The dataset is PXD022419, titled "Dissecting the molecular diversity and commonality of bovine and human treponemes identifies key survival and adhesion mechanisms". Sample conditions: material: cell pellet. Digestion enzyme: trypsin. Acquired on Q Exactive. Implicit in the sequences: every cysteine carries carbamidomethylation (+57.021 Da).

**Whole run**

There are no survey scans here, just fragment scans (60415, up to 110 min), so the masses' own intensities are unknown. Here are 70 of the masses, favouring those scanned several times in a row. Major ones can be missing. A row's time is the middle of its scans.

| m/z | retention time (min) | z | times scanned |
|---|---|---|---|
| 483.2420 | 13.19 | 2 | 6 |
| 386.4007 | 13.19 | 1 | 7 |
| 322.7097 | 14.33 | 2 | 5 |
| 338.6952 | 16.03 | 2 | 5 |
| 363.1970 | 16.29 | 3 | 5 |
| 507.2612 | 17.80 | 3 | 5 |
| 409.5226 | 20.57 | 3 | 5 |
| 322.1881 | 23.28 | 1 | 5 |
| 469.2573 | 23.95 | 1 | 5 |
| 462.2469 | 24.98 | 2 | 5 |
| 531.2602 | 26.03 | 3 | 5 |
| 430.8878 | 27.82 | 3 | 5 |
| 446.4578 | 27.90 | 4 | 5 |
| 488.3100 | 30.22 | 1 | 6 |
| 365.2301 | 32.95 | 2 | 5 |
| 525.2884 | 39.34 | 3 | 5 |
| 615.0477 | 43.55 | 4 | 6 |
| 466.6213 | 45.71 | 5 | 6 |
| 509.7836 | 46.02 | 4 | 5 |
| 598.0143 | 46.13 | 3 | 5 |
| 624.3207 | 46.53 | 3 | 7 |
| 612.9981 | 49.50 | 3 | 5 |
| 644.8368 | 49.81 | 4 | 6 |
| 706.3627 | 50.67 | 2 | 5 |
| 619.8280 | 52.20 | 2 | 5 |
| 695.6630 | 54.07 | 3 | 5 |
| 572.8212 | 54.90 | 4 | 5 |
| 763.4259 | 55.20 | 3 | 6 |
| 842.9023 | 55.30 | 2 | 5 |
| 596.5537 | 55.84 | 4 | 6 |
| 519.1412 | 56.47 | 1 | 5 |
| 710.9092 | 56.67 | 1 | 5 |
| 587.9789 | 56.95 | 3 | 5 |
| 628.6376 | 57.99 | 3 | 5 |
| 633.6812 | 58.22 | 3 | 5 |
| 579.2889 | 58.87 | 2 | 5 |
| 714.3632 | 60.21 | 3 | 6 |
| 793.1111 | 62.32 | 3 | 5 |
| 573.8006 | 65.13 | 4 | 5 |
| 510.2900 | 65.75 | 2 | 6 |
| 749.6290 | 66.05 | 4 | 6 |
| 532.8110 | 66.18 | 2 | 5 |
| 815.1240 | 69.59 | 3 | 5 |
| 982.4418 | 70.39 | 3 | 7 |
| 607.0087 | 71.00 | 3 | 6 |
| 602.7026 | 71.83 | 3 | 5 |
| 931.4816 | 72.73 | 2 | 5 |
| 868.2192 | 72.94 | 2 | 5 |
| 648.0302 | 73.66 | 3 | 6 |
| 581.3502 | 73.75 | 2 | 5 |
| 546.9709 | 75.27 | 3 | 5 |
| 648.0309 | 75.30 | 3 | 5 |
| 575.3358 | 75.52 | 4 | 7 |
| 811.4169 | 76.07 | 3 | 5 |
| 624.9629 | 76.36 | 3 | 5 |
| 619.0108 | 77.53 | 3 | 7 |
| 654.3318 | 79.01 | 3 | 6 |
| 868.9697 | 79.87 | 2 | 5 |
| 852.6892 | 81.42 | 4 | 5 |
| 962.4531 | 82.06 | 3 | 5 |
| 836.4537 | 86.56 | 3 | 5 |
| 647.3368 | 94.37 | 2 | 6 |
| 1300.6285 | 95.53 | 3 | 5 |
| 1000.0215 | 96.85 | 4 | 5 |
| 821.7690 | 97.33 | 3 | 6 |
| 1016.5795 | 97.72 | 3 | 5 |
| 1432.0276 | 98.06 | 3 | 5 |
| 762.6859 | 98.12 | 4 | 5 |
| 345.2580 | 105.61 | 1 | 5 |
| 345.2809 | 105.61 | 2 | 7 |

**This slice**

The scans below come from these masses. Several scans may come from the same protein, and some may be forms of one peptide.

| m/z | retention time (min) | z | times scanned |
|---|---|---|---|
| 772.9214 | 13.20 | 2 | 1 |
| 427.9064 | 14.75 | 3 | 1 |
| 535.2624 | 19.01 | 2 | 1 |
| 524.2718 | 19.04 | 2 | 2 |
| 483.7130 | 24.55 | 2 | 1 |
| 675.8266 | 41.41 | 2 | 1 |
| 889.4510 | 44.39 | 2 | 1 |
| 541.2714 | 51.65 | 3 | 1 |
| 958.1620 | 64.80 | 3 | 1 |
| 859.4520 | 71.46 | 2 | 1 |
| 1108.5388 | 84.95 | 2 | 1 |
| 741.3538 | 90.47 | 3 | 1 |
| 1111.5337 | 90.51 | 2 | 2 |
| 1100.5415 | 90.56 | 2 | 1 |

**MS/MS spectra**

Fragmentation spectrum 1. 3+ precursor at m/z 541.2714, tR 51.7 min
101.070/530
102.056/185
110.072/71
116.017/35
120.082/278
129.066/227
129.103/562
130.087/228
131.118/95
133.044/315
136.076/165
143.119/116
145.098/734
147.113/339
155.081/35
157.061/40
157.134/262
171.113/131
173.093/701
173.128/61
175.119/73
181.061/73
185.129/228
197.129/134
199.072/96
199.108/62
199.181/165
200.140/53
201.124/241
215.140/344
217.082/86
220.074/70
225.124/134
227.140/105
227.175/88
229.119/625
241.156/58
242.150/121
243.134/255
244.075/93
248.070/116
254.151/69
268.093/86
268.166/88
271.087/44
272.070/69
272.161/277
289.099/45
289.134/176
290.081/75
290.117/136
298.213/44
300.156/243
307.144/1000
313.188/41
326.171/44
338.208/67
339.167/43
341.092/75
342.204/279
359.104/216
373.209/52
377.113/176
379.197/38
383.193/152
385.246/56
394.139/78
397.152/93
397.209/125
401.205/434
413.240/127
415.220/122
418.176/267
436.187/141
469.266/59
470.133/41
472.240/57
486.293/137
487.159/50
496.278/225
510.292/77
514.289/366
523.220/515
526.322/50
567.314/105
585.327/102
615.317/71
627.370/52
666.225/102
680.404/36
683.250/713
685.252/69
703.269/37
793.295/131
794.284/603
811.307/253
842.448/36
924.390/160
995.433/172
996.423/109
Fragment matches:
307.144: y2
145.098: a2
683.250: y5
173.093: b2
229.119: internal-VE
794.284: y6-NH3
129.103: y1-H2O
101.070: imm Q
523.220: y4
401.205: b4
514.289: b5
215.140: internal-EL-CO
147.113: y1
133.044: imm C(cam)
342.204: internal-VEL
272.161: b3
418.176: y3-H2O
157.134: internal-IA-CO
243.134: internal-EL
811.307: y6
300.156: internal-AVE
201.124: internal-VE-CO
130.087: y1-NH3
185.129: internal-IA
496.278: b5-H2O
359.104: internal-CSE-H2O
102.056: imm E
377.113: internal-CSE
289.134: y2-H2O
995.433: y8
199.181: internal-LI-CO
924.390: y7
383.193: b4-H2O
436.187: y3
486.293: a5
290.117: y2-NH3
225.124: internal-EL-H2O
171.113: internal-AV
793.295: y6-H2O
413.240: internal-AVEL
242.150: internal-LQ
248.070: internal-CS
143.119: internal-AV-CO
666.225: y5-NH3
199.072: internal-SE-H2O
397.152: y6-H2O^2
227.175: internal-LI
217.082: internal-SE
290.081: internal-EC
220.074: internal-CS-CO
254.151: b3-H2O
272.070: internal-EC-H2O
627.370: b6
373.209: a4
289.099: internal-QC
298.213: internal-LIA
313.188: internal-ALQ
680.404: b7-H2O
155.081: b2-H2O
Interpretation: TAVELIALQCSECK, 0.99
From: Large ribosomal subunit protein bL33 (rpmG, A0A0B7GYU0, Treponema phagedenis)

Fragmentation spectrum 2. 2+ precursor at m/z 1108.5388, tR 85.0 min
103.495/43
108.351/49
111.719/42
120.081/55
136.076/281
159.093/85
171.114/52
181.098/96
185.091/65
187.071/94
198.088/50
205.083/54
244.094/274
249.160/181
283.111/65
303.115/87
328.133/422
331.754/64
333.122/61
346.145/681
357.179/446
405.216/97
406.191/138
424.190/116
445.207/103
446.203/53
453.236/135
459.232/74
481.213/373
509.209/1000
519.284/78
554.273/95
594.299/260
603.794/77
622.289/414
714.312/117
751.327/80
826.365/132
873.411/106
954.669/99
Fragment matches:
509.209: internal-PTM[Oxidation]Y
346.145: internal-PTM[Oxidation]
357.179: b3
328.133: internal-PTM[Oxidation]-H2O
622.289: internal-PTM[Oxidation]YI
136.076: imm Y
244.094: b2
453.236: b4-NH3
826.365: y7
714.312: b6-NH3
424.190: internal-M[Oxidation]YI
873.411: b8
405.216: internal-AAVY
554.273: b5-NH3
187.071: y2-H2O
303.115: internal-CAA
459.232: internal-LPTM[Oxidation]
333.122: internal-TCA
205.083: y2
Interpretation: QDLITCAAVYAALPTM[Oxidation]YIEG, 0.90
From: Putative peptidase (ygeY, A0A0B7GUD4, Treponema phagedenis)

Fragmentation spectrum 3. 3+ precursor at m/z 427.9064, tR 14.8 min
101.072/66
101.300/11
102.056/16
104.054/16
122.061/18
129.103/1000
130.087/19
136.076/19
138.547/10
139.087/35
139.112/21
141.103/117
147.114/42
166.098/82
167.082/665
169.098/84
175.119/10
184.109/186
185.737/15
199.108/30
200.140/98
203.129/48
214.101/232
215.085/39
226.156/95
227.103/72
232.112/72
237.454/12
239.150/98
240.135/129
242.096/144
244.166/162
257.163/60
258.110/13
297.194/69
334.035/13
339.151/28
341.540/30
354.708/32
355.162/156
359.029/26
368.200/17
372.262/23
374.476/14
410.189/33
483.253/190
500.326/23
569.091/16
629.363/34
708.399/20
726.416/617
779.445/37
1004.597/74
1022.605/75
Fragment matches:
129.103: y1-H2O
726.416: y6
244.166: y2
355.162: internal-PEQ
242.096: b2-H2O
226.156: y2-H2O
1022.605: y9
1004.597: y9-H2O
232.112: a2
297.194: internal-PAK
101.072: a1
147.114: y1
629.363: y5
410.189: b4-H2O
354.708: y6-H2O^2
341.540: y9^3
339.151: b3-H2O
372.262: y3
500.326: y4
130.087: y1-NH3
102.056: imm E
104.054: imm M
Interpretation: QMPAKPEQKPK, 0.99
From: GerMN domain-containing protein (TPHV1_150047, A0A0B7GW23, Treponema phagedenis)

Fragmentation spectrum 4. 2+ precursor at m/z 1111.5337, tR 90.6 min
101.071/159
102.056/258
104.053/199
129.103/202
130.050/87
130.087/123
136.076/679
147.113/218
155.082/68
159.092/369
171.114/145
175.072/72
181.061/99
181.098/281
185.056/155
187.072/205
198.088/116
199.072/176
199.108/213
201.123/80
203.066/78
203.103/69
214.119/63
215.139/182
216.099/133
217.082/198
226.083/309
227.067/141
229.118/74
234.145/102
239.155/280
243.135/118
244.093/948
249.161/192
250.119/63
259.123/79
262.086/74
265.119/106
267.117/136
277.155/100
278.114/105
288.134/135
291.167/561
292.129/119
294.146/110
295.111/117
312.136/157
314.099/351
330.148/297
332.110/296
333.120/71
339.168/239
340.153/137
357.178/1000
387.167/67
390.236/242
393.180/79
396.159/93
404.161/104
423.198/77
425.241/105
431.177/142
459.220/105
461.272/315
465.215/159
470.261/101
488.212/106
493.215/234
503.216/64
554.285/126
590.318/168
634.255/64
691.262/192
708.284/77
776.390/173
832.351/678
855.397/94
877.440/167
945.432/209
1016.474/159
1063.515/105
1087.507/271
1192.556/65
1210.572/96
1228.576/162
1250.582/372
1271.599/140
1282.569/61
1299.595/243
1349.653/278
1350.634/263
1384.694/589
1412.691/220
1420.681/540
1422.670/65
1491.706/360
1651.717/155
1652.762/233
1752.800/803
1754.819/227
Compared with scan 2, the neutral mass is about 5.99 Da heavier. The peaks in common include that scan's b2 and b3. Moved by the same mass: scan 2's y7 to 832.351.
Fragment matches:
357.178: b3
244.093: b2
1752.800: y16
136.076: imm Y
832.351: y7
1420.681: y13
1250.582: y11
1491.706: y14
226.083: b2-H2O
330.148: internal-PTM
181.098: internal-PT-H2O
1349.653: y12
1087.507: y10
339.168: b3-H2O
493.215: internal-PTMY
199.108: internal-PT
945.432: y8
104.053: imm M
249.161: internal-YI-CO
215.139: internal-IT
101.071: a1
1016.474: y9
312.136: internal-PTM-H2O
1651.717: y15
171.114: internal-AV
227.067: y2
340.153: y3
267.117: internal-MY-CO
216.099: a2
554.285: b5-NH3
295.111: internal-MY
265.119: internal-IE[Cation:Na]
404.161: internal-TCAA
470.261: b4
277.155: internal-YI
855.397: b8-H2O
396.159: internal-TMY
201.123: internal-DL-CO
229.118: internal-DL
262.086: internal-TC
503.216: y4
634.255: y5
Interpretation: QDLITCAAVYAALPTMYIEG plus a sodium ion in place of a proton (+21.982 Da), site not determined, 0.75; else DQLITCAAVYAALPTMYIEG and a sodium ion in place of a proton (+21.982 Da), position not fixed by the fragments, 0.15
The order of two neighbouring residues is in doubt.
From: Putative peptidase (ygeY, A0A0B7GUD4, Treponema phagedenis), if the peptide is right

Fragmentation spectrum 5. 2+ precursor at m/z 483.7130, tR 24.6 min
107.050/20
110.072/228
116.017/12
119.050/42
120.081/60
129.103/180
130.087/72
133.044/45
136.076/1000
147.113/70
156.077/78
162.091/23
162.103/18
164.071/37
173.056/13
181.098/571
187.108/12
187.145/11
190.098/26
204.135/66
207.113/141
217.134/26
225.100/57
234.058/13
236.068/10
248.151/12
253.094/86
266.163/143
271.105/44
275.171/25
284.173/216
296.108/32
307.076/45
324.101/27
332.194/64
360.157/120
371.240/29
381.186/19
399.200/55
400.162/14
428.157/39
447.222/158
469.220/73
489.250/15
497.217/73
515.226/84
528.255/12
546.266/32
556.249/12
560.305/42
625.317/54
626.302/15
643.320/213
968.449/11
Fragment matches:
136.076: imm Y
110.072: imm H
284.173: y2
643.320: y5
129.103: y1-H2O
266.163: y2-H2O
360.157: internal-PFD
253.094: internal-DH
497.217: internal-PFDH
130.087: y1-NH3
147.113: y1
120.081: imm F
225.100: internal-DH-CO
399.200: y3
625.317: y5-H2O
133.044: imm C(cam)
546.266: y4
296.108: a2
324.101: b2
381.186: y3-H2O
626.302: y5-NH3
400.162: internal-FDH
528.255: y4-H2O
Interpretation: YCPFDHK, 0.99
From: Large ribosomal subunit protein bL33 (rpmG, A0A0B7GYU0, Treponema phagedenis)
Probable co-eluting peptide: VDKDNTTIIDGAGK, charge 3, m/z 482.92; its peaks: y2 204.135, y3 275.171, y4 332.194, y5 447.222, y6 560.305

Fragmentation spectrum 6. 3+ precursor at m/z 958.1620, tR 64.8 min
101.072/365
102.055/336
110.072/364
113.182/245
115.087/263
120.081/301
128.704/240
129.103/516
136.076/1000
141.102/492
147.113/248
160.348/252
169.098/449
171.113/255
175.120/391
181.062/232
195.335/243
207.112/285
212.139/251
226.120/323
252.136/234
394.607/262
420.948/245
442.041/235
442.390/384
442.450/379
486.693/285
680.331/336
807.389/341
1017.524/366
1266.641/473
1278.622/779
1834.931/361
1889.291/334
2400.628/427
Fragment matches: none made
Interpretation: no confident match

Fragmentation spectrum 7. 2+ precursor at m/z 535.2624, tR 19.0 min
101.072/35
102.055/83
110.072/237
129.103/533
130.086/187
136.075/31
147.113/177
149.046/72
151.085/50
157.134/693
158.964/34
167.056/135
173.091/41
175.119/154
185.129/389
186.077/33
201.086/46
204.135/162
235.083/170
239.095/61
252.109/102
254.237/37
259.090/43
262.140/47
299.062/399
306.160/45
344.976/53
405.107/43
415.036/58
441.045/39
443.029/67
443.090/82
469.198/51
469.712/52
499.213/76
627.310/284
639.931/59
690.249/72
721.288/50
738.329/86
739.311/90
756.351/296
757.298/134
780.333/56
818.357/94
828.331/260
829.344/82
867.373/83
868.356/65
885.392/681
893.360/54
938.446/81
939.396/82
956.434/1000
Fragment matches:
956.434: y9
157.134: a2
885.392: y8
129.103: y1-H2O
185.129: b2
756.351: y7
130.086: y1-NH3
147.113: y1
204.135: y2
738.329: b7
102.055: imm E
939.396: y9-NH3
469.712: y9-H2O^2
201.086: internal-AE
173.091: internal-AE-CO
101.072: imm Q
Interpretation: LAEESSVQGK plus a sodium ion in place of a proton (+21.982 Da), site not determined, 0.90
From: Methyl-accepting transducer domain-containing protein (HMPREF9195_00031, A0AA87NP90, Treponema medium)

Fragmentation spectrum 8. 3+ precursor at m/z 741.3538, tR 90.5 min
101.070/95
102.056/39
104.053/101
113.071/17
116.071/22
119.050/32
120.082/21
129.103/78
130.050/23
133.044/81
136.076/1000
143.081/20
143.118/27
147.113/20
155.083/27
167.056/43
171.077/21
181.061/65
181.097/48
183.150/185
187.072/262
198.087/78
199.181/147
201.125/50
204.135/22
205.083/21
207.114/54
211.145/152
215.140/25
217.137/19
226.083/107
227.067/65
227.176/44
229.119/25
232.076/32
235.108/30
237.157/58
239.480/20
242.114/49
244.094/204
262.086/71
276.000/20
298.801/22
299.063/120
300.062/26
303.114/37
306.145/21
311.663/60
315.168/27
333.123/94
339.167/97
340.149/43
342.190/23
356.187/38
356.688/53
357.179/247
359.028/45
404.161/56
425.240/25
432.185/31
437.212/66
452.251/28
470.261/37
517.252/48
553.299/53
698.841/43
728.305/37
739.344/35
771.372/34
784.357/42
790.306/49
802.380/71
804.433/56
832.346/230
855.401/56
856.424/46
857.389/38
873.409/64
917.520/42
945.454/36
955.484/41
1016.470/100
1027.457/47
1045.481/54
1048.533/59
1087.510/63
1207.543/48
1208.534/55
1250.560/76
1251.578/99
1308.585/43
Relative to scan 2, this peptide measures about 5.98 Da heavier. Shared peaks include that scan's b2, b3 and b8. Moved by the same mass: scan 2's y7 to 832.346.
Fragment matches:
136.076: imm Y
357.179: b3
832.346: y7
244.094: b2
183.150: internal-LP-CO
211.145: internal-LP
199.181: internal-LI-CO
226.083: b2-H2O
104.053: imm M
1016.470: y9
339.167: b3-H2O
101.070: a1
333.123: internal-TCA
133.044: imm C(cam)
1250.560: y11
802.380: b7
262.086: internal-TC
227.067: y2
873.409: b8
1087.510: y10
855.401: b8-H2O
404.161: internal-TCAA
207.114: internal-YA-CO
553.299: b5-H2O
201.125: internal-DL-CO
227.176: internal-LI
340.149: y3
784.357: b7-H2O
303.114: internal-CAA
470.261: b4
945.454: y8
232.076: internal-CA
235.108: internal-YA
452.251: b4-H2O
229.119: internal-DL
215.140: internal-IT
306.145: internal-YAA
143.081: internal-AA
Interpretation: QDLITCAAVYAALPTMYIEG with a sodium ion in place of a proton (+21.982 Da) (unlocalised), 0.90
From: Putative peptidase (ygeY, A0A0B7GUD4, Treponema phagedenis)

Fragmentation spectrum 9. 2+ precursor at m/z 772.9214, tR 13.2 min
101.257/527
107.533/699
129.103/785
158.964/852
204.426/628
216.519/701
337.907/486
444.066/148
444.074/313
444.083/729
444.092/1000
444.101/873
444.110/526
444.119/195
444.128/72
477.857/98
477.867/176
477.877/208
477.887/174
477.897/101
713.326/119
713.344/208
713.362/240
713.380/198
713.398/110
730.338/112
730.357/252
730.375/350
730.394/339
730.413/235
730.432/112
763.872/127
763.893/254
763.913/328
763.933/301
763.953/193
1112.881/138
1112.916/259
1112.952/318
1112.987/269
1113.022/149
Fragment matches:
129.103: y1-H2O
730.375: y6
763.913: precursor-H2O^2
713.344: y6-NH3
Interpretation: KPSSTVSKPEQTQK, 0.60
From: GerMN domain-containing protein (TPHV1_150047, A0A0B7GW23, Treponema phagedenis), if the peptide is right

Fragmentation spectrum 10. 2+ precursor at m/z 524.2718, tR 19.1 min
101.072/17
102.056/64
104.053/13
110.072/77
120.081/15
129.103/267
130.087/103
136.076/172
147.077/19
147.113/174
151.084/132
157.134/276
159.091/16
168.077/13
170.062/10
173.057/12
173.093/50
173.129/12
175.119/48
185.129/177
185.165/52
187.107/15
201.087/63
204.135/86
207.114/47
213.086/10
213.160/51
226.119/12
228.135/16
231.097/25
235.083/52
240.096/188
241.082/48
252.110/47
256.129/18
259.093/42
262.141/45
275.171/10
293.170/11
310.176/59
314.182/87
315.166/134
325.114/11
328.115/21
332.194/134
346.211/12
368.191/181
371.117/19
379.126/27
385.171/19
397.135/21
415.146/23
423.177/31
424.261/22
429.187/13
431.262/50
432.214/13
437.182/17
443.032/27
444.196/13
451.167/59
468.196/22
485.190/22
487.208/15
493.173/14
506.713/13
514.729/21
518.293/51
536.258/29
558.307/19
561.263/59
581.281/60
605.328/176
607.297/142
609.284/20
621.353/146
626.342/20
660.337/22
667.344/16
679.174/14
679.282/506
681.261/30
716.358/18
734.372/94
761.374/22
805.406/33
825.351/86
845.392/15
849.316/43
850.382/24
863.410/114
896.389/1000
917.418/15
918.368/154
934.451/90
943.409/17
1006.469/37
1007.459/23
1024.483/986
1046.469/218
Compared with scan 7, this peptide measures about 21.98 Da lighter. Shared peaks include scan 7's b2, y1 and y2. Moved by the same mass: that scan's b7 to 716.358, y7 to 734.372, y8 to 863.410, y9 to 934.451.
Fragment matches:
157.134: a2
129.103: y1-H2O
185.129: b2
605.328: y6
147.113: y1
315.166: y3-NH3
332.194: y3
863.410: y8
130.087: y1-NH3
734.372: y7
934.451: y9
314.182: y3-H2O
204.135: y2
102.056: imm E
518.293: y5
431.262: y4
716.358: b7
101.072: imm Q
917.418: y9-NH3
187.107: y2-NH3
432.214: y8^2
Interpretation: LAEESSVQGK, 0.99
From: Methyl-accepting transducer domain-containing protein (HMPREF9195_00031, A0AA87NP90, Treponema medium)

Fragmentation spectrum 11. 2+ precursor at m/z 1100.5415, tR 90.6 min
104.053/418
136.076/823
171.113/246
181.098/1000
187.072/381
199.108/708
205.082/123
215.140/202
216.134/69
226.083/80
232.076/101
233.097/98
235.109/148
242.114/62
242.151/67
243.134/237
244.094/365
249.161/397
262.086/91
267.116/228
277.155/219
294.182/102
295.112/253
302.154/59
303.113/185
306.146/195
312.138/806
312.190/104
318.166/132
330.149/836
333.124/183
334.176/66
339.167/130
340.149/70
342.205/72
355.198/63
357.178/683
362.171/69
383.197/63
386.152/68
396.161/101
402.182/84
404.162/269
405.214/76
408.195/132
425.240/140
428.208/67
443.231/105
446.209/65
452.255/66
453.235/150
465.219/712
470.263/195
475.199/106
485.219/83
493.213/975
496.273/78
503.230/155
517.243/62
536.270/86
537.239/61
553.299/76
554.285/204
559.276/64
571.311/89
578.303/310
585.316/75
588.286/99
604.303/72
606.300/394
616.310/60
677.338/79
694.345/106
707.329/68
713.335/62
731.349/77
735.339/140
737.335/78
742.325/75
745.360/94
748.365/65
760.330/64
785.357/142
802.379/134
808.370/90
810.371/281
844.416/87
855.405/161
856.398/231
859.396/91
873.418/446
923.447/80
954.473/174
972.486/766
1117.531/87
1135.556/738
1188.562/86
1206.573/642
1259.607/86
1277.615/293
Relative to scan 2, this peptide measures about 15.99 Da lighter. Shared peaks include scan 2's b2, b3, b8 and y2. Shifted by that mass: that scan's y7 to 810.371.
Fragment matches:
181.098: internal-PT-H2O
493.213: internal-PTMY
330.149: internal-PTM
136.076: imm Y
312.138: internal-PTM-H2O
972.486: b9
1135.556: b10
199.108: internal-PT
357.178: b3
1206.573: b11
873.418: b8
104.053: imm M
249.161: internal-YI-CO
606.300: internal-PTMYI
187.072: y2-H2O
244.094: b2
1277.615: b12
810.371: y7
404.162: internal-TCAA
295.112: internal-MY
171.113: internal-AV
243.134: internal-IE
856.398: b8-NH3
267.116: internal-MY-CO
277.155: internal-YI
554.285: b5-NH3
215.140: internal-IT
306.146: internal-YAA
470.263: b4
303.113: internal-CAA
333.124: internal-TCA
954.473: b9-H2O
855.405: b8-H2O
453.235: b4-NH3
235.109: internal-YA
785.357: b7-NH3
735.339: internal-PTMYIE
802.379: b7
318.166: y3
408.195: internal-MYI
339.167: b3-H2O
205.082: y2
443.231: internal-LPTM
312.190: internal-LPT
294.182: internal-LPT-H2O
232.076: internal-CA
396.161: internal-TMY
233.097: internal-TM
262.086: internal-TC
571.311: b5
1117.531: b10-H2O
1259.607: b12-H2O
402.182: internal-CAAV
923.447: y8
226.083: b2-H2O
731.349: b6
405.214: internal-AAVY
553.299: b5-H2O
342.205: internal-DLI
340.149: b3-NH3
242.151: internal-AAV
334.176: internal-AVY
452.255: b4-H2O
446.209: internal-ITCA
713.335: b6-H2O
537.239: internal-MYIE
Interpretation: QDLITCAAVYAALPTMYIEG, 0.99
From: Putative peptidase (ygeY, A0A0B7GUD4, Treponema phagedenis)

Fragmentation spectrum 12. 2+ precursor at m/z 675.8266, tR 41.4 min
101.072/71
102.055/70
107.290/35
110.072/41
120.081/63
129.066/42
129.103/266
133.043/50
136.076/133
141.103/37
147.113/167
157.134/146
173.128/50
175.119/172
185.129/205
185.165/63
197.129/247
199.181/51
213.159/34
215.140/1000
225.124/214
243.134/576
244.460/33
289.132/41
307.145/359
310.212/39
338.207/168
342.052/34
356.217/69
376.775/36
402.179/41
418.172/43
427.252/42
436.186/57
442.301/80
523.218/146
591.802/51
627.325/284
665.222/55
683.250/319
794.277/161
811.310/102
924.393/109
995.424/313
Compared with scan 1, the neutral mass is about 271.15 Da lighter. The peaks in common include that scan's y1, y2, y3, y4, y5, y6, y7 and y8. Moved by the same mass: scan 1's b5 to 243.134 (b2 here), b6 to 356.217 (b3 here).
Fragment matches:
215.140: a2
243.134: b2
307.145: y2
683.250: y5
995.424: y8
129.103: y1-H2O
225.124: b2-H2O
185.129: internal-IA
338.207: b3-H2O
147.113: y1
794.277: y6-NH3
523.218: y4
157.134: internal-IA-CO
924.393: y7
811.310: y6
101.072: imm Q
102.055: a1
356.217: b3
436.186: y3
133.043: imm C(cam)
418.172: y3-H2O
427.252: b4
289.132: y2-H2O
402.179: internal-LQC
Interpretation: ELIALQCSECK, 0.99
From: Large ribosomal subunit protein bL33 (rpmG, A0A0B7GYU0, Treponema phagedenis)

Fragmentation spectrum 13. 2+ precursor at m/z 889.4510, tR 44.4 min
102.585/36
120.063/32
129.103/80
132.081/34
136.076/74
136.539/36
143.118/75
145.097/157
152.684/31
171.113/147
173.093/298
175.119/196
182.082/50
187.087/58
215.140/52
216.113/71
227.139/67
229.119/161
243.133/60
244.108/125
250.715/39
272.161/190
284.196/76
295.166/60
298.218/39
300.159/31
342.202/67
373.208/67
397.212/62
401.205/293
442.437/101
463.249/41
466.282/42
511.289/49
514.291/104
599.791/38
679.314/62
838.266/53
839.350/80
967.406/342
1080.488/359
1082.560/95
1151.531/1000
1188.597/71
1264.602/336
Relative to scan 1, the neutral mass is about 156.10 Da heavier. The peaks in common include scan 1's b2, b3, b4 and b5. Moved by the same mass: scan 1's y2 to 463.249 (y3 here), y4 to 679.314 (y5 here), y5 to 839.350 (y6 here), y6 to 967.406 (y7 here), y7 to 1080.488 (y8 here).
Fragment matches:
1151.531: y9
1080.488: y8
967.406: y7
1264.602: y10
173.093: b2
401.205: b4
175.119: y1
272.161: b3
229.119: internal-VE
145.097: a2
171.113: internal-AV
514.291: b5
1082.560: b10-NH3
839.350: y6
143.118: internal-AV-CO
373.208: a4
342.202: internal-VEL
679.314: y5
243.133: internal-EL
215.140: internal-EL-CO
463.249: y3
300.159: internal-AVE
Interpretation: TAVELIALQCSECKR, 0.99
From: Large ribosomal subunit protein bL33 (rpmG, A0A0B7GYU0, Treponema phagedenis)

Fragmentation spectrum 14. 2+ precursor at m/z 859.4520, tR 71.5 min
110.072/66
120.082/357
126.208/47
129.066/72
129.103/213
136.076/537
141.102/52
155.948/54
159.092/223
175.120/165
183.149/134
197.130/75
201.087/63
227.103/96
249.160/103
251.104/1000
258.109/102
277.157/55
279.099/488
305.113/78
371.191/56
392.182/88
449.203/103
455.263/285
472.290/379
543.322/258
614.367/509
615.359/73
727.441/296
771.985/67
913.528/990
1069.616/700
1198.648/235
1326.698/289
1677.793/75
Fragment matches:
251.104: a2
913.528: y8
1069.616: y10
136.076: imm Y
614.367: y6
279.099: b2
472.290: y4
727.441: y7
1326.698: y13
455.263: y4-NH3
543.322: y5
1198.648: y11
159.092: imm W
175.120: y1
249.160: internal-YL-CO
449.203: b4
258.109: internal-GAE
392.182: b3
129.066: internal-GA
201.087: internal-AE
371.191: internal-LGAE
277.157: internal-YL
Interpretation: DYLGAEGVWIAAPLSR, 0.99
From: GerMN domain-containing protein (TPHV1_150047, A0A0B7GW23, Treponema phagedenis)

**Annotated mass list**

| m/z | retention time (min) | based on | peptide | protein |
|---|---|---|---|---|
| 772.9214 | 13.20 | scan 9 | KPSSTVSKPEQTQK (uncertain) | GerMN domain-containing protein (A0A0B7GW23), if the peptide is right |
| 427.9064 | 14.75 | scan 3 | QMPAKPEQKPK | GerMN domain-containing protein (A0A0B7GW23) |
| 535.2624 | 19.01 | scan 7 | LAEESSVQGK plus a sodium ion in place of a proton (+21.982 Da), site not determined | Methyl-accepting transducer domain-containing protein (A0AA87NP90) |
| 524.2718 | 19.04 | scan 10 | LAEESSVQGK | Methyl-accepting transducer domain-containing protein (A0AA87NP90) |
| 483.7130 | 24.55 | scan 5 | YCPFDHK | rpmG |
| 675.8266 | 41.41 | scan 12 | ELIALQCSECK | rpmG |
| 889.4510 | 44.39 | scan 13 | TAVELIALQCSECKR | rpmG |
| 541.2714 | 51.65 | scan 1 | TAVELIALQCSECK | rpmG |
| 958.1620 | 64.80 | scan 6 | unknown | - |
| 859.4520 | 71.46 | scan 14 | DYLGAEGVWIAAPLSR | GerMN domain-containing protein (A0A0B7GW23) |
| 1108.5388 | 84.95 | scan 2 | QDLITCAAVYAALPTM[Oxidation]YIEG | ygeY |
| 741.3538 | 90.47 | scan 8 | QDLITCAAVYAALPTMYIEG and a sodium ion in place of a proton (+21.982 Da), position not fixed by the fragments | ygeY |
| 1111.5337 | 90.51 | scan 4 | QDLITCAAVYAALPTMYIEG + a sodium ion in place of a proton (+21.982 Da) (site open) (uncertain) | ygeY, if the peptide is right |
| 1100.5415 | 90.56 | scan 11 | QDLITCAAVYAALPTMYIEG | ygeY |

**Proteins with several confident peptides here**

- Scans 1, 5, 12 and 13: 4 peptides of Large ribosomal subunit protein bL33 (rpmG, A0A0B7GYU0, Treponema phagedenis). These scans cover residues 5-19 and 40-46 of its 56 residues.
- Scans 3 and 14: 2 peptides of GerMN domain-containing protein (TPHV1_150047, A0A0B7GW23, Treponema phagedenis). These scans cover residues 160-170 and 302-317 of its 320 residues. Scan 9 may belong here too.